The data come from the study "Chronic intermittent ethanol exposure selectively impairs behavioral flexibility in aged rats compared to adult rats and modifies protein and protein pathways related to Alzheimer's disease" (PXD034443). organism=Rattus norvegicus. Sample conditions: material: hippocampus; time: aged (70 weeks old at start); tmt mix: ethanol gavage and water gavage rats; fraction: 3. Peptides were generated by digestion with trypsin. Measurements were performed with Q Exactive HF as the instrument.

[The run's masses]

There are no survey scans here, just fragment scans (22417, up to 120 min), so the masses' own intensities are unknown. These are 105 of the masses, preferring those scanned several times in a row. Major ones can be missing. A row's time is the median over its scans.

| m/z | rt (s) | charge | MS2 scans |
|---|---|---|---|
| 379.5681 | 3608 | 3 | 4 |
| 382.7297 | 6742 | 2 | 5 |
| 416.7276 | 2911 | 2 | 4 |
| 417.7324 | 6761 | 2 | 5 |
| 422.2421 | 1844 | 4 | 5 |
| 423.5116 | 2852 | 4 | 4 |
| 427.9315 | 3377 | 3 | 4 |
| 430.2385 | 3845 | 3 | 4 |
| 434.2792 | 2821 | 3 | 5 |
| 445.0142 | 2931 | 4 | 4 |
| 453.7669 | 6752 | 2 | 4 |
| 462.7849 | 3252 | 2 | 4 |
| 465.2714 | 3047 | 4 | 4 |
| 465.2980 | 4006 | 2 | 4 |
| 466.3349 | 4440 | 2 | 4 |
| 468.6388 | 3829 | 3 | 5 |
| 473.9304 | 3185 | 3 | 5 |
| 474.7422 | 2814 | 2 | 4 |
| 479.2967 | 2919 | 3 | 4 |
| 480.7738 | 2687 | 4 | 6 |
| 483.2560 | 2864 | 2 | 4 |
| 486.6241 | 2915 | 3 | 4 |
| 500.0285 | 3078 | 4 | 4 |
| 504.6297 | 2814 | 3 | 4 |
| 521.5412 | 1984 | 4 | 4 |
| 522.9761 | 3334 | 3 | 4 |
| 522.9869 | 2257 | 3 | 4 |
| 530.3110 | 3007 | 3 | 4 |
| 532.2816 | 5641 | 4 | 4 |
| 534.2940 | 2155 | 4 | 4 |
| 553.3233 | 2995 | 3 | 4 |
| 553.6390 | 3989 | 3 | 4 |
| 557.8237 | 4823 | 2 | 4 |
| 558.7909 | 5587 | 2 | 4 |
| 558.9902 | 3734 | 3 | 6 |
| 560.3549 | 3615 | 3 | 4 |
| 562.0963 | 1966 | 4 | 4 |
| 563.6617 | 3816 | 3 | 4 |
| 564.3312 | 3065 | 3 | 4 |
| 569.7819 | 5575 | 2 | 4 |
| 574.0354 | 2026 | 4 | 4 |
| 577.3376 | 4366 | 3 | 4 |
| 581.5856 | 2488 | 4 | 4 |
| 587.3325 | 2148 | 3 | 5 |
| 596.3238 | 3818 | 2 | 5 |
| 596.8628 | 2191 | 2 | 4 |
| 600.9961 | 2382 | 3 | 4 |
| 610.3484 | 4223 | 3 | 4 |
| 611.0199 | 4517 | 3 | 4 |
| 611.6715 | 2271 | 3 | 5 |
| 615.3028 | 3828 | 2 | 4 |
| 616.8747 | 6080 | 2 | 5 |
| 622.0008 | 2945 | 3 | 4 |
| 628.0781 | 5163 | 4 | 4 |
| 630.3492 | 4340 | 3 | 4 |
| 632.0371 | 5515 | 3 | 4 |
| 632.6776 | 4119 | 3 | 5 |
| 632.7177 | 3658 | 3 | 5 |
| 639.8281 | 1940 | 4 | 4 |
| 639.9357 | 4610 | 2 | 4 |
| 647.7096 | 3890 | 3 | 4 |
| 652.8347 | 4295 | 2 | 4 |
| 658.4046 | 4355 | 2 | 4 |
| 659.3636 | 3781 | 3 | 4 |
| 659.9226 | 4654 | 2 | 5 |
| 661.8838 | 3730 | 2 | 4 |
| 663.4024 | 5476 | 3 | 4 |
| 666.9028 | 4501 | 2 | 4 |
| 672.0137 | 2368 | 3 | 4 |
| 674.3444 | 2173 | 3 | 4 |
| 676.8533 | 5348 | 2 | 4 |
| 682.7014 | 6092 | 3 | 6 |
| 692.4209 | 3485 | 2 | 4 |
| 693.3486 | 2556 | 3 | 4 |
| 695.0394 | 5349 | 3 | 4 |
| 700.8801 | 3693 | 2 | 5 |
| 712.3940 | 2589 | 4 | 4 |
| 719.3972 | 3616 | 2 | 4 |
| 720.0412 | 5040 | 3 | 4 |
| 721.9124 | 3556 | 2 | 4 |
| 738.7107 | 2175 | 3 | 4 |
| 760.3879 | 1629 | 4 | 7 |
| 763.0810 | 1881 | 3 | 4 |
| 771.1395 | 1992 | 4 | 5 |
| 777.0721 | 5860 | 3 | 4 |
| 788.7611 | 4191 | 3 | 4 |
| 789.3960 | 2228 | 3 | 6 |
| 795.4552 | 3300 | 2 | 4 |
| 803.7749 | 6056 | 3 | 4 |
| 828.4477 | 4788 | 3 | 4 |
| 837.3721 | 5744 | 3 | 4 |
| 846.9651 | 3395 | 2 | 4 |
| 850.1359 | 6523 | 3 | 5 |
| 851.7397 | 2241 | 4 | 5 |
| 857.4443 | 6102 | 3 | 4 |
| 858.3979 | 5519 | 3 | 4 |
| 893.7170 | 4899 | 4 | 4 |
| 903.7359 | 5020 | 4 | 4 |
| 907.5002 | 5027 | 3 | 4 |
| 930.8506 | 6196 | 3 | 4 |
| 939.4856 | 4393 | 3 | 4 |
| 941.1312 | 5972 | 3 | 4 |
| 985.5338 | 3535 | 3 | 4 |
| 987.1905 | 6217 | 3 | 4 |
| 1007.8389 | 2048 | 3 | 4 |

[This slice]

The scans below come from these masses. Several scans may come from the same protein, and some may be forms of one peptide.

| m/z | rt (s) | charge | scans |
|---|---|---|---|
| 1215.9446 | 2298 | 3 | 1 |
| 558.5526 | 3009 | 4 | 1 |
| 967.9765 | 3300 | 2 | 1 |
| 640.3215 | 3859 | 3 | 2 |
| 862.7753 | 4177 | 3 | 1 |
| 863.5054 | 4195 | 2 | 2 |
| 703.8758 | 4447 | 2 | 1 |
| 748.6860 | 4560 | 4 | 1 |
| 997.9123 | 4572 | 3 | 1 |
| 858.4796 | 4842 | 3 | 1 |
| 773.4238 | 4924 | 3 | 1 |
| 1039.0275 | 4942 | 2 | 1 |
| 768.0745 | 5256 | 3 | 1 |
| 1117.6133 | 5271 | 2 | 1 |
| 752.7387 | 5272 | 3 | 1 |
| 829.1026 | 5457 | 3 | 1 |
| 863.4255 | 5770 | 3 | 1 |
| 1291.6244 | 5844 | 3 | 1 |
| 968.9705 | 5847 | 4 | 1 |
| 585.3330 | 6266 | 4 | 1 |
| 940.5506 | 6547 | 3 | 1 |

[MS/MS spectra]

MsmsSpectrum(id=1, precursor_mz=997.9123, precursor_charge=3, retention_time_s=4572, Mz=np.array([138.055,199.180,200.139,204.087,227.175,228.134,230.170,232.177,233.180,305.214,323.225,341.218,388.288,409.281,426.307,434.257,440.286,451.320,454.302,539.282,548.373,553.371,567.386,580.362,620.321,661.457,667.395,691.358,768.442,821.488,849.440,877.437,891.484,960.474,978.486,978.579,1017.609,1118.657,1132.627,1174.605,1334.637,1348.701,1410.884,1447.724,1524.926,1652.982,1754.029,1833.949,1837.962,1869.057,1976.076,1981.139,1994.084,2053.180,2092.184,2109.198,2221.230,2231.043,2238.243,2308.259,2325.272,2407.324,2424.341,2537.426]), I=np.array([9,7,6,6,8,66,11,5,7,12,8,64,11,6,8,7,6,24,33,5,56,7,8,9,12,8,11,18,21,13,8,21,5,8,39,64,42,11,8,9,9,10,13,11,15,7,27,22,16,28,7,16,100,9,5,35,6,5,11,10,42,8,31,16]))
Fragment ions: a2 at 200.139; b2 at 228.134; intact tag at 305.214; b3 at 341.218; a4 at 426.307; y1 at 451.320; b4 at 454.302; b5 at 567.386; y2 at 580.362; y3 at 667.395; y4 at 768.442; y6 at 978.579; y7 at 1410.884; y8 at 1524.926; y9 at 1652.982; y10 at 1754.029; y11 at 1869.057; y13 at 2053.180; y14-H2O at 2092.184; y15-H2O at 2221.230; y16-H2O at 2308.259; y17-H2O at 2407.324
Likeliest peptide: LNIIIVSEGAIDTQNK(+304.21)PITSEK(+304.21) - 0.99
From: ATP-dependent 6-phosphofructokinase, platelet type (Pfkp, P47860)

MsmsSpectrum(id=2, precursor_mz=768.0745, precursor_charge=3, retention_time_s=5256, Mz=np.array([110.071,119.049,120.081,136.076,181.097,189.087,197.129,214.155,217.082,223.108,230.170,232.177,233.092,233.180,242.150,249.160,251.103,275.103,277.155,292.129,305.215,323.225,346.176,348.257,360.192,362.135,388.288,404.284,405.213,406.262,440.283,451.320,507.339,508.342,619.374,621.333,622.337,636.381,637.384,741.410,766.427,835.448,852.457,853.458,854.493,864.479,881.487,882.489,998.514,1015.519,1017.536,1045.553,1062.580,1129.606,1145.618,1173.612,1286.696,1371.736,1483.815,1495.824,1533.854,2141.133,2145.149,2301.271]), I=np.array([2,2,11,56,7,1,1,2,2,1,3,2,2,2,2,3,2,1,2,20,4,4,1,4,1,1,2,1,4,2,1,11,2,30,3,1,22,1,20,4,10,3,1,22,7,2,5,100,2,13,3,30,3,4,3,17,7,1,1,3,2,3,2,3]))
Fragment ions: imm(F) at 120.081; imm(Y) at 136.076; internal TD-CO at 189.087; internal QL-CO at 214.155; internal TD at 217.082; internal YS-CO at 223.108; internal YS-H2O at 233.092; internal QL at 242.150; internal IY-CO at 249.160; internal YS at 251.103; internal IY at 277.155; internal YQ at 292.129; intact tag at 305.215; internal IYQ at 405.213; b1 at 406.262; y1 at 451.320; y2 at 508.342; y3-H2O at 619.374; b3 at 622.337; y3 at 637.384; y4 at 766.427; y5-H2O at 835.448; y5 at 853.458; a5 at 854.493; b5-H2O at 864.479; b5 at 882.489; y6-H2O at 998.514; b6 at 1045.553; y7 at 1129.606; a7 at 1145.618; b7 at 1173.612; b8 at 1286.696
Likeliest peptide: (+304.21)-TTDFIYQLYSEEGK(+304.21) - 0.99
From: ATP-dependent 6-phosphofructokinase, platelet type (Pfkp, P47860)

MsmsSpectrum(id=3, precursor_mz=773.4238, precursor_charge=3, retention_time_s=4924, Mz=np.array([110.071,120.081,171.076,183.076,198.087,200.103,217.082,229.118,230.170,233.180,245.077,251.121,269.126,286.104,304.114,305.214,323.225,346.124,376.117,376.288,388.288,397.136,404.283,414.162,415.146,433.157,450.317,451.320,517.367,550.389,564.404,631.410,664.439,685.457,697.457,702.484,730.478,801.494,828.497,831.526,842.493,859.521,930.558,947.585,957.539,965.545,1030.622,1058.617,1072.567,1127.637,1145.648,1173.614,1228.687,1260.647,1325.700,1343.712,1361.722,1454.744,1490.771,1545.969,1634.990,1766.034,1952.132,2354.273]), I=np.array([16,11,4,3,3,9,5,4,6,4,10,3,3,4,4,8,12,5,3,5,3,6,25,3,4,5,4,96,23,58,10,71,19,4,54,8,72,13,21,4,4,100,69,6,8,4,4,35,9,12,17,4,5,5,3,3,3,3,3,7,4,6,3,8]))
Fragment ions: imm(F) at 120.081; internal AQ at 200.103; internal TD at 217.082; internal VE at 229.118; internal DE at 245.077; internal STD-H2O at 286.104; internal STD at 304.114; intact tag at 305.214; internal TDE at 346.124; internal DEM at 376.117; a1 at 376.288; b1 at 404.283; internal STDE at 433.157; y1 at 451.320; b2 at 517.367; y2 at 550.389; b3 at 631.410; y3 at 697.457; a4 at 702.484; b4 at 730.478; y4 at 828.497; a5 at 831.526; b5-NH3 at 842.493; b5 at 859.521; b6 at 930.558; y5 at 957.539; a7 at 1030.622; b7 at 1058.617; y6 at 1072.567; b8-H2O at 1127.637; b8 at 1145.648; y7 at 1173.614; b9-H2O at 1228.687; y8 at 1260.647; b10-H2O at 1343.712; b10 at 1361.722; b11 at 1490.771
Likeliest peptide: (+304.21)-VLNVEAQSTDEMFVK(+304.21) - 0.99
From: Isoform 2 of Leukocyte surface antigen CD47 (Cd47, P97829-2) (or a close relative)

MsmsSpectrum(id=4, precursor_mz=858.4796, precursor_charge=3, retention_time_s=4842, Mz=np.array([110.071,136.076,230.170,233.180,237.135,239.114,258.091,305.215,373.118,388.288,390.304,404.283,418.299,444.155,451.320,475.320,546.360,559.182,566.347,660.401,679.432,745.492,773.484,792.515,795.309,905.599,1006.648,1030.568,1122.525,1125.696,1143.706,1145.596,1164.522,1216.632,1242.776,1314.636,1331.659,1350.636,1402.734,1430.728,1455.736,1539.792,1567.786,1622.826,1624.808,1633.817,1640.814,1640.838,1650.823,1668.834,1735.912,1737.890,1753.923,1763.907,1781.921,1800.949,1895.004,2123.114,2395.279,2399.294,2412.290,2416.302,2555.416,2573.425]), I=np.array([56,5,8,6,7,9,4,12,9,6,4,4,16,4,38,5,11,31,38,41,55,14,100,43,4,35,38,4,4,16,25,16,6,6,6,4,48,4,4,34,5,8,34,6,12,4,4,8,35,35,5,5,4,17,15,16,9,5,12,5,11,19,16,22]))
Fragment ions: imm(H) at 110.071; internal VH at 237.135; internal HT at 239.114; internal PC(+57.02) at 258.091; intact tag at 305.215; internal PC(+57.02)D at 373.118; a1 at 390.304; b1 at 418.299; internal PC(+57.02)DA at 444.155; y1 at 451.320; b2 at 475.320; b3 at 546.360; internal PC(+57.02)DAD at 559.182; y2 at 566.347; b4 at 660.401; y3 at 679.432; a5 at 745.492; b5 at 773.484; y4 at 792.515; y5 at 905.599; y6 at 1006.648; b7 at 1030.568; y7-H2O at 1125.696; y7 at 1143.706; b8 at 1145.596; b9 at 1216.632; y8 at 1242.776; b10-NH3 at 1314.636; b10 at 1331.659; a11 at 1402.734; b11 at 1430.728; a12 at 1539.792; b12 at 1567.786; a13 at 1640.838; b13-H2O at 1650.823; b13 at 1668.834; a14 at 1753.923; b14-H2O at 1763.907; b14 at 1781.921; y13 at 1800.949; b15 at 1895.004; b17 at 2123.114; p at 2573.425
Likeliest peptide: (+304.21)-LGANLPC(+57.02)DADVHTLILDK(+304.21) - 0.99
From: Centrosomal protein of 97 kDa (Cep97, D4AC95)

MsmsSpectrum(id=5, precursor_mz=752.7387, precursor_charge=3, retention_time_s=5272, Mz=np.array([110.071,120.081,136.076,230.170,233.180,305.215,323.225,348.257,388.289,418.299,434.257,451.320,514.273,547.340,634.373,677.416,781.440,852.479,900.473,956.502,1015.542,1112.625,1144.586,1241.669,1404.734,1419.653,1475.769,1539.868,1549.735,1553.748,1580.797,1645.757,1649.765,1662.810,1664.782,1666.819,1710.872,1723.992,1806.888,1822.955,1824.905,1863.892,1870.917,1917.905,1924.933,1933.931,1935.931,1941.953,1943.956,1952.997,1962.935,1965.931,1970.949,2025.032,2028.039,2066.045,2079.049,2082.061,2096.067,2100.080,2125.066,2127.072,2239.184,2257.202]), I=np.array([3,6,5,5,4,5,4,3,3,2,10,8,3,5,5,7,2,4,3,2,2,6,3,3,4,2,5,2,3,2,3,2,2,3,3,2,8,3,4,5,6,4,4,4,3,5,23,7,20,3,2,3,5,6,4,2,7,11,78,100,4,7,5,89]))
Fragment ions: nothing assigned
Likeliest peptide: no confident match

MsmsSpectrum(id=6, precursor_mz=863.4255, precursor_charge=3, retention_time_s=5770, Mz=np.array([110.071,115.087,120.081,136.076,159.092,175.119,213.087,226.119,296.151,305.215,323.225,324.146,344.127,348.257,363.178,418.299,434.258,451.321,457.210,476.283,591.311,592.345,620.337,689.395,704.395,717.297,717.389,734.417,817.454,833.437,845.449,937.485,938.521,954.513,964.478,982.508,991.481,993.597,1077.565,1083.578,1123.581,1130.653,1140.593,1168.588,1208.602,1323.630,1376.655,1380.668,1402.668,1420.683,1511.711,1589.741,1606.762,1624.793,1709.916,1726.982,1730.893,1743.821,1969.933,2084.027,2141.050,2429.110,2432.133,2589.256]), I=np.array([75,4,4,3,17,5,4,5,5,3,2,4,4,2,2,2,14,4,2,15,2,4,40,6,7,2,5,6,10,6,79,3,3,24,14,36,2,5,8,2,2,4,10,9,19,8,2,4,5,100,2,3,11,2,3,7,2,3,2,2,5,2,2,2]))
Fragment ions: imm(H) at 110.071; imm(W) at 159.092; y1 at 175.119; internal PD at 213.087; internal PQ at 226.119; internal HW-CO at 296.151; intact tag at 305.215; internal HW at 324.146; internal PDM at 344.127; internal PQH at 363.178; b1 at 434.258; internal PDML at 457.210; y4 at 476.283; y5 at 591.311; a2 at 592.345; b2 at 620.337; a3 at 689.395; y6 at 704.395; internal PDMLME at 717.297; b3 at 717.389; a4 at 817.454; y7 at 833.437; b4 at 845.449; a5 at 954.513; y8 at 964.478; b5 at 982.508; y9 at 1077.565; a6 at 1140.593; b6 at 1168.588; y10 at 1208.602; y11 at 1323.630; b8 at 1380.668; y12-H2O at 1402.668; y12 at 1420.683; b9 at 1511.711; y13-NH3 at 1589.741; y13 at 1606.762; b10 at 1624.793; y14 at 1743.821
Likeliest peptide: (+304.21)-EWPQHWPDMLMELDTLSR - 0.99
From: Exportin-5 (Xpo5, A0A8I6AKL8)

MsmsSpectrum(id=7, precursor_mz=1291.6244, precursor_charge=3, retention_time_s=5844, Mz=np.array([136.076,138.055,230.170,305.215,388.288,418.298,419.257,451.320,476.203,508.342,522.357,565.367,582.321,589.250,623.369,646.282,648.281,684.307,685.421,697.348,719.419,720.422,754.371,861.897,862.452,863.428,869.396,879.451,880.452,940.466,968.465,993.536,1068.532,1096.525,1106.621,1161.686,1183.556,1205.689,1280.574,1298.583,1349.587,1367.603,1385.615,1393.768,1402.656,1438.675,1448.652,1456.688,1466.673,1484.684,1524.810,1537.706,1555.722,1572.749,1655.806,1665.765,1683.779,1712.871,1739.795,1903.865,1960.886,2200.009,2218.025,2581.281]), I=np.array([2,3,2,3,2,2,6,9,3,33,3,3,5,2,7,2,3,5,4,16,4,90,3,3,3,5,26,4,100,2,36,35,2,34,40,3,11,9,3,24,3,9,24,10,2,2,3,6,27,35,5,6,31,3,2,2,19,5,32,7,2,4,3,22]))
Fragment ions: imm(Y) at 136.076; intact tag at 305.215; b1 at 419.257; y1 at 451.320; y2 at 508.342; b2 at 582.321; y3 at 623.369; b3 at 697.348; y4 at 720.422; b4 at 754.371; y5-NH3 at 863.428; b5 at 869.396; y5 at 880.452; a6 at 940.466; b6 at 968.465; y6 at 993.536; a7 at 1068.532; b7 at 1096.525; y7 at 1106.621; b8 at 1183.556; y8 at 1205.689; b9-H2O at 1280.574; b9 at 1298.583; b10-H2O at 1367.603; b10 at 1385.615; y10 at 1393.768; a11 at 1456.688; b11-H2O at 1466.673; b11 at 1484.684; y11 at 1524.810; b12-H2O at 1537.706; b12 at 1555.722; b13-H2O at 1665.765; b13 at 1683.779; y13 at 1712.871; b15 at 1903.865; b16 at 1960.886; b19-H2O at 2200.009; b19 at 2218.025
Likeliest peptide: (+304.21)-NYDGDVQSDSVAQGYGSLGMMTSVLIC(+57.02)PDGK(+304.21) - 0.99
From: Isocitrate dehydrogenase [NADP] cytoplasmic (Idh1, P41562)

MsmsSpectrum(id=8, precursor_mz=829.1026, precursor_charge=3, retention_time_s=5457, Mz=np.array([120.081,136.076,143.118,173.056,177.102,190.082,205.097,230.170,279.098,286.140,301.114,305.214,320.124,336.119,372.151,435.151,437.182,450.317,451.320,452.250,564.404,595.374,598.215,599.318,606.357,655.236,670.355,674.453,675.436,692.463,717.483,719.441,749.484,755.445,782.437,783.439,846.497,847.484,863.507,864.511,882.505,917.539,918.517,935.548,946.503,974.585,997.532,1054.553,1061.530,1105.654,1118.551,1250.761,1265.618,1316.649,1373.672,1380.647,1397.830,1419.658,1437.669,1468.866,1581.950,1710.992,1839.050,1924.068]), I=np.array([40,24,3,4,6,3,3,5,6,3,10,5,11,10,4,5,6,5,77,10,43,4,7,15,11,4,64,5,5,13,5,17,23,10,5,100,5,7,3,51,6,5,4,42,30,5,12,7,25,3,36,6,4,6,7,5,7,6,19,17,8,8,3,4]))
Fragment ions: imm(F) at 120.081; imm(Y) at 136.076; internal DG at 173.056; internal GF-CO at 177.102; internal GF at 205.097; internal YD at 279.098; internal DGL at 286.140; internal N(+0.98)GQ at 301.114; intact tag at 305.214; internal DGF at 320.124; internal YDG at 336.119; internal AN(+0.98)GQ at 372.151; internal DGFD at 435.151; y1 at 451.320; b1 at 452.250; y2 at 564.404; b2 at 599.318; b3-CH4SO at 606.357; b3 at 670.355; y3-H2O at 674.453; y3-NH3 at 675.436; y3 at 692.463; b4-CH4SO at 719.441; y4 at 749.484; a4 at 755.445; b4 at 783.439; y5-NH3 at 847.484; y5 at 864.511; b5-CH4SO at 882.505; y6-NH3 at 918.517; y6 at 935.548; b5 at 946.503; b6-CH4SO at 997.532; b7-CH4SO at 1054.553; b6 at 1061.530; y8 at 1105.654; b7 at 1118.551; b8 at 1265.618; b9-CH4SO at 1316.649; b10-CH4SO at 1373.672; b9 at 1380.647; b10-H2O at 1419.658; b10 at 1437.669
Likeliest peptide: (+304.21)-M(+15.99)FAIYDGFDGLAN(+0.98)GQIK(+304.21) - 0.99
From: ATP-dependent 6-phosphofructokinase, platelet type (Pfkp, P47860)

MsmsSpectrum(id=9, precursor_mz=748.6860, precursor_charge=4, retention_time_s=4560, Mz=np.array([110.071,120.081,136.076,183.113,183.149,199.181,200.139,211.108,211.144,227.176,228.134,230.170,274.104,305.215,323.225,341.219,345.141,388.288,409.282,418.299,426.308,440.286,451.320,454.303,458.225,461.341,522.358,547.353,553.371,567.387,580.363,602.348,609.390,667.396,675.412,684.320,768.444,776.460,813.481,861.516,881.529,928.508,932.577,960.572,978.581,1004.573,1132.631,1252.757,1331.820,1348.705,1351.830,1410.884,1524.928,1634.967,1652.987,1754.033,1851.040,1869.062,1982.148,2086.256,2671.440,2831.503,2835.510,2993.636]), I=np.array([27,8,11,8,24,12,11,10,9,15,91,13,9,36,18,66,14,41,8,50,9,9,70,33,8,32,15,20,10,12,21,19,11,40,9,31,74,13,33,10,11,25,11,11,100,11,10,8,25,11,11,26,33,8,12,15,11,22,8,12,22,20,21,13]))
The same neutral mass as scan 1, at another charge and at about the same time. The peaks in common include scan 1's y3, y4, y6, y7, y8, y9, y10 and y11.
Fragment ions: internal PI-CO at 183.149; internal II-CO at 199.181; a2 at 200.139; b2-NH3 at 211.108; internal PI at 211.144; internal II at 227.176; b2 at 228.134; internal SEG at 274.104; intact tag at 305.215; b3 at 341.219; internal DTQ at 345.141; a4 at 426.308; y1 at 451.320; b4 at 454.303; internal IDTQ at 458.225; internal NK(+304.21) at 547.353; b5 at 567.387; y2 at 580.363; y3 at 667.396; internal QNK(+304.21) at 675.412; y4 at 768.444; internal TQNK(+304.21) at 776.460; y5 at 881.529; y6-H2O at 960.572; y6 at 978.581; y7 at 1410.884; y8 at 1524.928; y9-H2O at 1634.967; y9 at 1652.987; y10 at 1754.033; y11-H2O at 1851.040; y11 at 1869.062; y12 at 1982.148
Likeliest peptide: LNIIIVSEGAIDTQNK(+304.21)PITSEK(+304.21) - 0.99
From: ATP-dependent 6-phosphofructokinase, platelet type (Pfkp, P47860)

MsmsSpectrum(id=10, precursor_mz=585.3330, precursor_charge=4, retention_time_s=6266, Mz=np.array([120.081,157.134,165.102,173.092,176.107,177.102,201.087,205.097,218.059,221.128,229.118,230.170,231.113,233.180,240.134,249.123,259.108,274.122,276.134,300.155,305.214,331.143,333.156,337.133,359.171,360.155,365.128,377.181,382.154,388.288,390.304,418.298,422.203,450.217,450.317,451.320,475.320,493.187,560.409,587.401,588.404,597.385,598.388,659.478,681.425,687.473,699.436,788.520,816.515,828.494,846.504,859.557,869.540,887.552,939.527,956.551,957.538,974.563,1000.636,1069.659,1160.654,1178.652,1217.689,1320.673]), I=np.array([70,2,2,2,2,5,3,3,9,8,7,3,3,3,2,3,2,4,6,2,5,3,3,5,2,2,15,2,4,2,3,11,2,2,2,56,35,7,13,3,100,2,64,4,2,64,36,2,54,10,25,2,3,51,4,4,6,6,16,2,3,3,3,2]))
Fragment ions: imm(F) at 120.081; internal EA-CO at 173.092; internal GF-CO at 177.102; internal EA at 201.087; internal GF at 205.097; internal C(+57.02)G at 218.059; internal FT-CO at 221.128; internal VE at 229.118; internal FT-H2O at 231.113; internal FT at 249.123; internal LC(+57.02) at 274.122; internal FQ at 276.134; internal VEA at 300.155; intact tag at 305.214; internal LC(+57.02)G at 331.143; internal GFQ at 333.156; internal QFT-H2O at 359.171; internal C(+57.02)GF at 365.128; internal QFT at 377.181; a1 at 390.304; b1 at 418.298; y1 at 451.320; b2 at 475.320; internal C(+57.02)GFQ at 493.187; a3 at 560.409; b3 at 588.404; y2 at 598.388; a4 at 659.478; y3-H2O at 681.425; b4 at 687.473; y3 at 699.436; a5 at 788.520; b5 at 816.515; y4-H2O at 828.494; y4 at 846.504; a6 at 859.557; b6-H2O at 869.540; b6 at 887.552; y5-H2O at 956.551; y5-NH3 at 957.538; y5 at 974.563; b7 at 1000.636; y7 at 1178.652; b9 at 1217.689; y8-H2O at 1320.673
Likeliest peptide: (+304.21)-IGLVEALC(+57.02)GFQFTFK(+304.21) - 0.99
From: DnaJ homolog subfamily A member 2 (Dnaja2, O35824)

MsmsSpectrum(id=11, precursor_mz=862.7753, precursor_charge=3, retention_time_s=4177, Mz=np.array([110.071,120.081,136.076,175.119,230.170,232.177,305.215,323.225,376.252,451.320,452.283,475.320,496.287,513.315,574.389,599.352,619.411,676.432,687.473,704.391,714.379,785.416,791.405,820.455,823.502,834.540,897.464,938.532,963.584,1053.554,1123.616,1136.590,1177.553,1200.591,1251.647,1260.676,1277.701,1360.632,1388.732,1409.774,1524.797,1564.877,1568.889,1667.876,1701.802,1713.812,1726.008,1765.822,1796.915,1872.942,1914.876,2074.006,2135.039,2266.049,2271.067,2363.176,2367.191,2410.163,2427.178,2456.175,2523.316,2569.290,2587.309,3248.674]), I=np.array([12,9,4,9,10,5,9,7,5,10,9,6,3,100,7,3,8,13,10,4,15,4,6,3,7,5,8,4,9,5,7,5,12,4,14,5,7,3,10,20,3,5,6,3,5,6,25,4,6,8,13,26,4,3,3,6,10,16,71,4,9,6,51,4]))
Fragment ions: imm(F) at 120.081; imm(Y) at 136.076; y1 at 175.119; intact tag at 305.215; b1 at 452.283; y5-NH3 at 496.287; y5 at 513.315; b2 at 599.352; b3 at 714.379; b4 at 785.416; y7 at 791.405; b7 at 1177.553; y10 at 1409.774; y11 at 1524.797; y14 at 1872.942; b12 at 2074.006; y16 at 2135.039
Likeliest peptide: (+304.21)-FFDANYDGK(+304.21)EYDPVAAR - 0.99
From: Microtubule-associated protein RP/EB family member 1 (Mapre1, Q66HR2)

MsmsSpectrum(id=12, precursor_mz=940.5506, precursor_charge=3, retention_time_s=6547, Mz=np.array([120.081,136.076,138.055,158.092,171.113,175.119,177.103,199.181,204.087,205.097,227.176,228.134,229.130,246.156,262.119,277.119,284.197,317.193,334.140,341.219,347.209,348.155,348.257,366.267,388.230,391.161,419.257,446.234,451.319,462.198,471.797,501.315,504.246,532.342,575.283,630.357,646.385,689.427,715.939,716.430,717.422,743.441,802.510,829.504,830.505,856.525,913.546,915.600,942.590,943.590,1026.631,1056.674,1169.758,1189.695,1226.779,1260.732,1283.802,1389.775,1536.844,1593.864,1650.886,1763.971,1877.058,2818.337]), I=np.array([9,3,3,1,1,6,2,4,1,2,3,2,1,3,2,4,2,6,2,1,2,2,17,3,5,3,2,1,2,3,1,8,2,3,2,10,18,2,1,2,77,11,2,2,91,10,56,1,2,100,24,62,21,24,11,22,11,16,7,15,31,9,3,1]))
Fragment ions: imm(F) at 120.081; imm(Y) at 136.076; y1-NH3 at 158.092; internal IG at 171.113; y1 at 175.119; internal GF-CO at 177.103; internal LL-CO at 199.181; internal GF at 205.097; internal LL at 227.176; internal IN at 228.134; y2-NH3 at 229.130; y2 at 246.156; internal GGF at 262.119; internal FE at 277.119; internal IIG at 284.197; y3 at 317.193; internal GFE at 334.140; internal IIGG at 341.219; internal FEA at 348.155; y4 at 388.230; internal GGFE at 391.161; b1 at 419.257; y5 at 501.315; b2 at 532.342; y6 at 630.357; b3 at 646.385; a4 at 689.427; b4 at 717.422; y7 at 743.441; a5 at 802.510; b5 at 830.505; y8 at 856.525; y9 at 913.546; a6 at 915.600; b6 at 943.590; y10 at 1026.631; b7 at 1056.674; b8 at 1169.758; y11 at 1189.695; b9 at 1226.779; y12 at 1260.732; b10 at 1283.802; y13 at 1389.775; y14 at 1536.844; y15 at 1593.864; y16 at 1650.886; y17 at 1763.971; y18 at 1877.058
Likeliest peptide: (+304.21)-NINALLIIGGFEAYLGLLELAAAR - 0.99
From: ATP-dependent 6-phosphofructokinase, platelet type (Pfkp, P47860)

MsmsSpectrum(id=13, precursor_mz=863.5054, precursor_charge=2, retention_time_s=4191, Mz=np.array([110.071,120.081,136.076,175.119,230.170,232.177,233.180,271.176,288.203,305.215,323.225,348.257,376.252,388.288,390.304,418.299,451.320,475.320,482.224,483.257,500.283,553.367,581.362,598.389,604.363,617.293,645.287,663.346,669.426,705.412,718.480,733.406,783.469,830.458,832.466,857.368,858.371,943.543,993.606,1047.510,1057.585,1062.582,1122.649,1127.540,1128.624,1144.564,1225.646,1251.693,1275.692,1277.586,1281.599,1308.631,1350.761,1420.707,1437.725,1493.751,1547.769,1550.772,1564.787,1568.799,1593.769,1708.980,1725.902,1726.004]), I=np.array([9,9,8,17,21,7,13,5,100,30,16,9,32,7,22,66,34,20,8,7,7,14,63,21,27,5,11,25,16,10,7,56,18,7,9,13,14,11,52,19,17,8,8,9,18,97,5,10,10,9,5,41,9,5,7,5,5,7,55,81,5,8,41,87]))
Fragment ions: imm(F) at 120.081; intact tag at 305.215; a1 at 348.257; b1 at 376.252; y1 at 451.320; b2 at 475.320; y2-NH3 at 581.362; y2 at 598.389; b3 at 604.363; y3 at 669.426; a4 at 705.412; b4 at 733.406; y4 at 783.469; b5 at 830.458; b6 at 943.543; y6 at 993.606; b7 at 1057.585; y7 at 1122.649; b8 at 1128.624; y8 at 1251.693; b9 at 1275.692; y9 at 1350.761; p at 1726.004
Likeliest peptide: (+304.21)-AVEEPLNAFK(+304.21) - 0.99
From: Isoform 2 of Leukocyte surface antigen CD47 (Cd47, P97829-2) (or a close relative)
Probably mixed in: (+304.21)-LYPPSAEYPDLR (2+, m/z 862.96): y1 at 175.119; y2 at 288.203; y4 at 500.283; y5 at 663.346; y9 at 1047.510; b7 at 1062.582; y10 at 1144.564; b8 at 1225.646; b10 at 1437.725

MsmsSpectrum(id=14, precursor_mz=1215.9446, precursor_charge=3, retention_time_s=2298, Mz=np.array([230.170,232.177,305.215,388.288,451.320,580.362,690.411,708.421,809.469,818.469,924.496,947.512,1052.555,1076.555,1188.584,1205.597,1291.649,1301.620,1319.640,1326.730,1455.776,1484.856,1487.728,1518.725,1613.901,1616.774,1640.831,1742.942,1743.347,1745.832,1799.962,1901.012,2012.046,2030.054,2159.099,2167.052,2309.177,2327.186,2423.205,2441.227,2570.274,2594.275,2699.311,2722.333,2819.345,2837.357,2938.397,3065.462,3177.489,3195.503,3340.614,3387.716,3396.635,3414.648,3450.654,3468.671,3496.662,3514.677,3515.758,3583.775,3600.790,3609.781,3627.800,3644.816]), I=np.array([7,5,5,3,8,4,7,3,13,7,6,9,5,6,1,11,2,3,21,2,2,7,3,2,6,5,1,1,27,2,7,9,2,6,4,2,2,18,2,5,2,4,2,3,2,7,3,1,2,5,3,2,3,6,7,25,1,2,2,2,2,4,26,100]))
Fragment ions: intact tag at 305.215; y1 at 451.320; y2 at 580.362; b3 at 690.411; y3 at 708.421; y4 at 809.469; b4 at 818.469; y5 at 924.496; b5 at 947.512; y6 at 1052.555; b6 at 1076.555; b7 at 1205.597; a8 at 1291.649; b8-H2O at 1301.620; b8 at 1319.640; y7 at 1484.856; b10 at 1487.728; y8 at 1613.901; b11 at 1616.774; y9 at 1742.942; y10 at 1799.962; y11 at 1901.012; y12-H2O at 2012.046; y12 at 2030.054; y13 at 2159.099; y15-H2O at 2309.177; y15 at 2327.186; y16-H2O at 2423.205; y16 at 2441.227; y17 at 2570.274; b17 at 2594.275; y18 at 2699.311; b18 at 2722.333; b19-H2O at 2819.345; b19 at 2837.357; b20 at 2938.397; b22-H2O at 3177.489; b22 at 3195.503
Likeliest peptide: (+42.01)-SQK(+304.21)QEEENPAEETGEEK(+304.21)QDTQEK(+304.21) - 0.99
From: Alpha-endosulfine (Ensa, P60841)

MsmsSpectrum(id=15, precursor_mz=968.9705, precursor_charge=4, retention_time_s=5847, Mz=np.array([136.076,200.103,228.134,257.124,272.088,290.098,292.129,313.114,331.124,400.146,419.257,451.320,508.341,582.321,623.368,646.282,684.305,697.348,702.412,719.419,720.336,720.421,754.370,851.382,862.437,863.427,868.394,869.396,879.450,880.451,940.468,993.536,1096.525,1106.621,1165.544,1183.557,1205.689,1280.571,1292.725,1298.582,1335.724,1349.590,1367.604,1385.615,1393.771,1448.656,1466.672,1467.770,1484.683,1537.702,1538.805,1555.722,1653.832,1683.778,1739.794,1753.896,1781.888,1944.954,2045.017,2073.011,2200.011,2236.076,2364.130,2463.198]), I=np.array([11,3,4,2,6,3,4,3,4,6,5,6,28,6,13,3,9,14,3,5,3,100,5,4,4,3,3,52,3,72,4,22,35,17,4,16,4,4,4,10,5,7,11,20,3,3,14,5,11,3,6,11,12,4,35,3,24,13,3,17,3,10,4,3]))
Same neutral mass as scan 7, at another charge and at about the same time. The peaks in common include that scan's y2, y3, y4, y5, y6, y7, y8 and y10.
Fragment ions: imm(Y) at 136.076; internal AQ at 200.103; internal VQ at 228.134; internal AQG at 257.124; internal SDS-H2O at 272.088; internal SDS at 290.098; internal QSD-H2O at 313.114; internal QSD at 331.124; b1 at 419.257; y1 at 451.320; y2 at 508.341; b2 at 582.321; y3 at 623.368; b3 at 697.348; y4-H2O at 702.412; y4 at 720.421; b4 at 754.370; b5-H2O at 851.382; y5-H2O at 862.437; y5-NH3 at 863.427; b5 at 869.396; y5 at 880.451; y6 at 993.536; b7 at 1096.525; y7 at 1106.621; b8-H2O at 1165.544; b8 at 1183.557; y8 at 1205.689; b9-H2O at 1280.571; y9 at 1292.725; b9 at 1298.582; b10-H2O at 1367.604; b10 at 1385.615; y10 at 1393.771; b11-H2O at 1466.672; b11 at 1484.683; b12-H2O at 1537.702; b12 at 1555.722; b13 at 1683.778; b19-H2O at 2200.011
Likeliest peptide: (+304.21)-NYDGDVQSDSVAQGYGSLGMMTSVLIC(+57.02)PDGK(+304.21) - 0.99
From: Isocitrate dehydrogenase [NADP] cytoplasmic (Idh1, P41562)

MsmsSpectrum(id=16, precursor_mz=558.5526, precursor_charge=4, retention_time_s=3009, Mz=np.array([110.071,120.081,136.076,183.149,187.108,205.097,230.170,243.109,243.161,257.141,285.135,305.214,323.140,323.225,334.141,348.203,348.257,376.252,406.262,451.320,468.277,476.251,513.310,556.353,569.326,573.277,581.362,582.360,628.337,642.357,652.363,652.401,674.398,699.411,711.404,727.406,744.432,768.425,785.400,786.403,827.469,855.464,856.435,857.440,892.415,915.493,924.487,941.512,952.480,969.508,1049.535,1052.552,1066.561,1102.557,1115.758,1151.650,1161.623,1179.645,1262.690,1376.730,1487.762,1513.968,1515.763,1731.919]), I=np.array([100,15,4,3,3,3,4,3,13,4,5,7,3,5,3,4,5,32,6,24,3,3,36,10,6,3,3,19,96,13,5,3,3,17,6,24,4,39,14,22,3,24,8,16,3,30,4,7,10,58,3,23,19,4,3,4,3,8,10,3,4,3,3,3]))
Fragment ions: imm(H) at 110.071; imm(F) at 120.081; internal FG at 205.097; internal QN at 243.109; internal HF-CO at 257.141; internal HF at 285.135; intact tag at 305.214; internal FGE at 334.141; internal PLH at 348.203; a1 at 348.257; b1 at 376.252; y1 at 451.320; b6-H2O^2 at 476.251; b2 at 513.310; y2 at 582.360; b3 at 628.337; a4 at 699.411; y3 at 711.404; b4 at 727.406; y4 at 768.425; a5 at 827.469; b5 at 855.464; y5 at 915.493; a6 at 941.512; b6-NH3 at 952.480; b6 at 969.508; b7-NH3 at 1049.535; y6 at 1052.552; b7 at 1066.561; a8 at 1151.650; b8-H2O at 1161.623; b8 at 1179.645; y8 at 1262.690; y9 at 1376.730; y10-NH3 at 1487.762
Likeliest peptide: (+304.21)-AHDVQNPLHFGEMK(+304.21) - 0.99
From: Nuclear pore membrane glycoprotein 210 (Nup210, P11654)

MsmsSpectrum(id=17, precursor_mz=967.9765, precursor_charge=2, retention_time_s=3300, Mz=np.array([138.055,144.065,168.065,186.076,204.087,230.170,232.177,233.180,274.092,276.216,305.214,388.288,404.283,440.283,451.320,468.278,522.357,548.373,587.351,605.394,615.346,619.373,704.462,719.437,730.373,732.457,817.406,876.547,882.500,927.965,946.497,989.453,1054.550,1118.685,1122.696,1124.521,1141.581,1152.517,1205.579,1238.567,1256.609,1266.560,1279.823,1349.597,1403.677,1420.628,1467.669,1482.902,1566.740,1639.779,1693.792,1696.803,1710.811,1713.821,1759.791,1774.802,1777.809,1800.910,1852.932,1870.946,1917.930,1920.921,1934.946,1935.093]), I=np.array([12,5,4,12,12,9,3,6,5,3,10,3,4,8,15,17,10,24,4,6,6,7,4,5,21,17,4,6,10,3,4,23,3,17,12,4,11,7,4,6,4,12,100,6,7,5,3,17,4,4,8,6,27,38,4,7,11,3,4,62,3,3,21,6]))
Fragment ions: intact tag at 305.214; a1 at 440.283; y1 at 451.320; b1 at 468.278; y2 at 522.357; a2 at 587.351; y3-CH4SO at 605.394; b2 at 615.346; y4-CH4SO at 719.437; b3 at 730.373; b4 at 817.406; y5-CH4SO at 882.500; y5 at 946.497; b6 at 989.453; y7-CH4SO at 1054.550; a7 at 1124.521; y8-CH4SO at 1141.581; b7 at 1152.517; y8 at 1205.579; a8 at 1238.567; y9-CH4SO at 1256.609; b8 at 1266.560; b9-CH4SO at 1349.597; y10-CH4SO at 1403.677; b10-CH4SO at 1420.628; y10 at 1467.669; p at 1934.946
Likeliest peptide: (+304.21)-YFDSGDYNM(+15.99)AK(+304.21) - 0.99
From: Alpha-endosulfine (Ensa, P60841) (or a close relative)

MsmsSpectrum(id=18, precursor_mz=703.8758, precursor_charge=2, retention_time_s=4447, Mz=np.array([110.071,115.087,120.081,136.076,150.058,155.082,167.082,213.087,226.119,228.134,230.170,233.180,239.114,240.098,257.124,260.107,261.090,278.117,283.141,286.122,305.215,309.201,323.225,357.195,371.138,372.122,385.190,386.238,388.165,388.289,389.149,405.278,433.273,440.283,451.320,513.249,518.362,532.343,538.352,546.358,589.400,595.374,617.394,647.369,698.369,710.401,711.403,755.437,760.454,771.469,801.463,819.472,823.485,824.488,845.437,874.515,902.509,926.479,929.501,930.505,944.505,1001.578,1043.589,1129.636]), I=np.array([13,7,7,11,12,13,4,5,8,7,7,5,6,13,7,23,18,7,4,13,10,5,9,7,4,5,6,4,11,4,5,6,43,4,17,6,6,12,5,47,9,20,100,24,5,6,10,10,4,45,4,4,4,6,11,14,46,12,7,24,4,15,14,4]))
Fragment ions: y1 at 150.058; internal PG at 155.082; internal APG at 226.119; internal VQ at 228.134; internal QQ at 257.124; y2-H2O at 260.107; y2-NH3 at 261.090; y2 at 278.117; internal PGM at 286.122; intact tag at 305.215; internal PGMV at 385.190; y3-H2O at 388.165; y3-NH3 at 389.149; a1 at 405.278; b1 at 433.273; internal PGMVQ at 513.249; a2 at 518.362; b2 at 546.358; a3 at 589.400; b3 at 617.394; b5 at 771.469; a6 at 874.515; b6 at 902.509; b7 at 1001.578; b8 at 1129.636
Likeliest peptide: (+304.21)-QLAPGMVQQM - 0.99
From: DnaJ homolog subfamily A member 2 (Dnaja2, O35824)

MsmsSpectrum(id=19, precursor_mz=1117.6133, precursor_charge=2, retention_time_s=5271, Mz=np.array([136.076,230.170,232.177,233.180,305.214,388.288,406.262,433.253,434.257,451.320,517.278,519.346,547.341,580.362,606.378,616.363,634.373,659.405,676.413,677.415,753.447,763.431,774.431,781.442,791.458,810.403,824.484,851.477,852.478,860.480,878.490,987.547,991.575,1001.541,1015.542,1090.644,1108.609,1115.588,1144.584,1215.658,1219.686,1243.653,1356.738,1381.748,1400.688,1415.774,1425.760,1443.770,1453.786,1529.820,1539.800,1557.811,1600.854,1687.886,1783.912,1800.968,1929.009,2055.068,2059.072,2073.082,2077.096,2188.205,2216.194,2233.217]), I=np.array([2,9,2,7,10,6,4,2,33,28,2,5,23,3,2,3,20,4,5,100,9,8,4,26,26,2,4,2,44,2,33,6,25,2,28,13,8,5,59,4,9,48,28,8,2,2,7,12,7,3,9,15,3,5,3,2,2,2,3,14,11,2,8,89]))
Fragment ions: imm(Y) at 136.076; intact tag at 305.214; a1 at 406.262; b1 at 434.257; y1 at 451.320; a2 at 519.346; b2 at 547.341; y2 at 580.362; a3 at 606.378; b3-H2O at 616.363; b3 at 634.373; y3-H2O at 659.405; y3 at 677.415; a4 at 753.447; b4-H2O at 763.431; y4-NH3 at 774.431; b4 at 781.442; y4 at 791.458; a5 at 824.484; b5 at 852.478; y5-H2O at 860.480; y5 at 878.490; a6 at 987.547; y6 at 991.575; b6 at 1015.542; y7 at 1090.644; p-H2O^2 at 1108.609; b7 at 1144.584; a8 at 1215.658; y8 at 1219.686; b8 at 1243.653; b9 at 1356.738; a10 at 1415.774; b10-H2O at 1425.760; b10 at 1443.770; y10 at 1453.786; a11 at 1529.820; b11-H2O at 1539.800; b11 at 1557.811; y11 at 1600.854; y12 at 1687.886; b13 at 1783.912; y13 at 1800.968
Likeliest peptide: (+304.21)-EISFAYEVLSNPEK(+304.21) - 0.99
From: DnaJ homolog subfamily A member 2 (Dnaja2, O35824)

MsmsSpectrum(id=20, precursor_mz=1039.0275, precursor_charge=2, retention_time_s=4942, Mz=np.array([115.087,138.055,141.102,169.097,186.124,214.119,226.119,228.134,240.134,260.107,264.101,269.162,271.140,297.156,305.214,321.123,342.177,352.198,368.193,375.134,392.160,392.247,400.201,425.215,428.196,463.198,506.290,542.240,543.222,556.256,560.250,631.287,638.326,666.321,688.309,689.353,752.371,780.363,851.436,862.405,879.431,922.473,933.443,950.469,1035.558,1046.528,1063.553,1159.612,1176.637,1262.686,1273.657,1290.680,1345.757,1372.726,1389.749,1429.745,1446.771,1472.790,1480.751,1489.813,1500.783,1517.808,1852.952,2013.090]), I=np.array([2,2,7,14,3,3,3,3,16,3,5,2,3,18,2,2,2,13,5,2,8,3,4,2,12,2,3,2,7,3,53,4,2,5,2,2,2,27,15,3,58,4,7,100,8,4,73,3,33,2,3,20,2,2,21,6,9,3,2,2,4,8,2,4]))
Fragment ions: internal AP-CO at 141.102; internal AP at 169.097; internal NV-CO at 186.124; internal NV at 214.119; internal GAP at 226.119; internal IN at 228.134; internal APA at 240.134; internal AGM at 260.107; y2 at 264.101; internal NVG at 271.140; internal GAPA at 297.156; intact tag at 305.214; y3 at 321.123; internal NVGA at 342.177; y4-NH3 at 375.134; y4 at 392.160; b1 at 392.247; internal PAAGM at 428.196; y5 at 463.198; b2 at 506.290; y6-NH3 at 543.222; y6 at 560.250; y7 at 631.287; a3 at 638.326; b3 at 666.321; y8 at 688.309; a4 at 752.371; b4 at 780.363; a5 at 851.436; b5-NH3 at 862.405; b5 at 879.431; a6 at 922.473; b6-NH3 at 933.443; b6 at 950.469; a7 at 1035.558; b7-NH3 at 1046.528; b7 at 1063.553; b8-NH3 at 1159.612; b8 at 1176.637; a9 at 1262.686; b9-NH3 at 1273.657; b9 at 1290.680; b10-NH3 at 1372.726; b10 at 1389.749; b11-NH3 at 1429.745; b11 at 1446.771; a12 at 1489.813; b12-NH3 at 1500.783; b12 at 1517.808
Likeliest peptide: (+304.21)-SNC(+57.02)NVAIINVGAPAAGMN - 0.99
From: ATP-dependent 6-phosphofructokinase, platelet type (Pfkp, P47860)

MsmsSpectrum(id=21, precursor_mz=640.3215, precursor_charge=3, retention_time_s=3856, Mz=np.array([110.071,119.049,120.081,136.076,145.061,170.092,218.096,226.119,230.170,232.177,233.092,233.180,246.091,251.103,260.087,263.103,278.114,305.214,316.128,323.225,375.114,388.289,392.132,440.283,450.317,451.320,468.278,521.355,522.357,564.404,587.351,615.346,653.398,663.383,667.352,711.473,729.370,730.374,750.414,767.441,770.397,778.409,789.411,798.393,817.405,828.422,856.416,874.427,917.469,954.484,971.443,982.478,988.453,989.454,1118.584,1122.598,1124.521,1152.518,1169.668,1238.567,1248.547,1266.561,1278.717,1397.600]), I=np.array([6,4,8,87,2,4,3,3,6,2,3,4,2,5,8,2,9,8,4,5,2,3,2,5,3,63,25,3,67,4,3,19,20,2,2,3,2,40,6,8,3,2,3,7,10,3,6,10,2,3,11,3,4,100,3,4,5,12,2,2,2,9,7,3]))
Against scan 17, the neutral mass is about 16.00 Da lighter. Shared peaks include scan 17's b2, b3, b4, b6, b7, b8, y1 and y2.
Fragment ions: imm(F) at 120.081; imm(Y) at 136.076; internal SG at 145.061; internal NM-CO at 218.096; internal NM at 246.091; internal DSG at 260.087; internal FD at 263.103; internal YN at 278.114; intact tag at 305.214; internal DSGD at 375.114; a1 at 440.283; y1 at 451.320; b1 at 468.278; y2 at 522.357; a2 at 587.351; b2 at 615.346; y3 at 653.398; b3 at 730.374; y4-NH3 at 750.414; y4 at 767.441; a4 at 789.411; b4 at 817.405; b5-H2O at 856.416; b5 at 874.427; b6-H2O at 971.443; b6 at 989.454; a7 at 1124.521; b7 at 1152.518; a8 at 1238.567; b8-H2O at 1248.547; b8 at 1266.561; b9 at 1397.600
Likeliest peptide: (+304.21)-YFDSGDYNMAK(+304.21) - 0.99
From: Alpha-endosulfine (Ensa, P60841) (or a close relative)

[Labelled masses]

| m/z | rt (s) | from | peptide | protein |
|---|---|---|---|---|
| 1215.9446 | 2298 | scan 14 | (+42.01)-SQK(+304.21)QEEENPAEETGEEK(+304.21)QDTQEK(+304.21) | Ensa |
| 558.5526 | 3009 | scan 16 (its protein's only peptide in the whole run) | (+304.21)-AHDVQNPLHFGEMK(+304.21) | Nup210 (rests on one peptide) |
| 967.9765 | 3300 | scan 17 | (+304.21)-YFDSGDYNM(+15.99)AK(+304.21) | Ensa (or a close relative) |
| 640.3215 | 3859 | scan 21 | (+304.21)-YFDSGDYNMAK(+304.21) | Ensa (or a close relative) |
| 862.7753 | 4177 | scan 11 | (+304.21)-FFDANYDGK(+304.21)EYDPVAAR | Mapre1 |
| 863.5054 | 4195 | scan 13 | (+304.21)-AVEEPLNAFK(+304.21) | Cd47 (or a close relative) |
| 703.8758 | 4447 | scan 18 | (+304.21)-QLAPGMVQQM | Dnaja2 |
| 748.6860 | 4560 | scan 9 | LNIIIVSEGAIDTQNK(+304.21)PITSEK(+304.21) | Pfkp |
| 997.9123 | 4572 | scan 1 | LNIIIVSEGAIDTQNK(+304.21)PITSEK(+304.21) | Pfkp |
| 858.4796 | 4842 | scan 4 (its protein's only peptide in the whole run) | (+304.21)-LGANLPC(+57.02)DADVHTLILDK(+304.21) | Cep97 (rests on one peptide) |
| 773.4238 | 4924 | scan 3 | (+304.21)-VLNVEAQSTDEMFVK(+304.21) | Cd47 (or a close relative) |
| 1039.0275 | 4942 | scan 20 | (+304.21)-SNC(+57.02)NVAIINVGAPAAGMN | Pfkp |
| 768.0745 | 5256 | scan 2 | (+304.21)-TTDFIYQLYSEEGK(+304.21) | Pfkp |
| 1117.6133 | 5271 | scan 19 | (+304.21)-EISFAYEVLSNPEK(+304.21) | Dnaja2 |
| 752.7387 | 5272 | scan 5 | not assigned | - |
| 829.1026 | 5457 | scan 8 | (+304.21)-M(+15.99)FAIYDGFDGLAN(+0.98)GQIK(+304.21) | Pfkp |
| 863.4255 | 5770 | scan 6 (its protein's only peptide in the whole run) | (+304.21)-EWPQHWPDMLMELDTLSR | Xpo5 (rests on one peptide) |
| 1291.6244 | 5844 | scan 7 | (+304.21)-NYDGDVQSDSVAQGYGSLGMMTSVLIC(+57.02)PDGK(+304.21) | Idh1 |
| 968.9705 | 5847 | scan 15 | (+304.21)-NYDGDVQSDSVAQGYGSLGMMTSVLIC(+57.02)PDGK(+304.21) | Idh1 |
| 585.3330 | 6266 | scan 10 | (+304.21)-IGLVEALC(+57.02)GFQFTFK(+304.21) | Dnaja2 |
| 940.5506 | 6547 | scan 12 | (+304.21)-NINALLIIGGFEAYLGLLELAAAR | Pfkp |

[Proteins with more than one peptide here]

- Scans 1, 2, 8, 9, 12 and 20: 5 peptides of ATP-dependent 6-phosphofructokinase, platelet type (Pfkp, P47860). These scans cover residues 266-287, 409-426, 443-459, 499-522 and 646-659 of its 788 residues.
- Scans 3 and 13: 2 peptides of Isoform 2 of Leukocyte surface antigen CD47 (Cd47, P97829-2). These scans cover residues 40-54 and 300-309 of its 318 residues. Each could also come from a close relative.
- Scans 10, 18 and 19: 3 peptides of DnaJ homolog subfamily A member 2 (Dnaja2, O35824). These scans cover residues 49-62, 173-182 and 273-287 of its 412 residues.
- Scans 14, 17 and 21: 2 peptides of Alpha-endosulfine (Ensa, P60841). These scans cover residues 2-24 and 64-74 of its 121 residues. 1 of the peptides could also come from a close relative.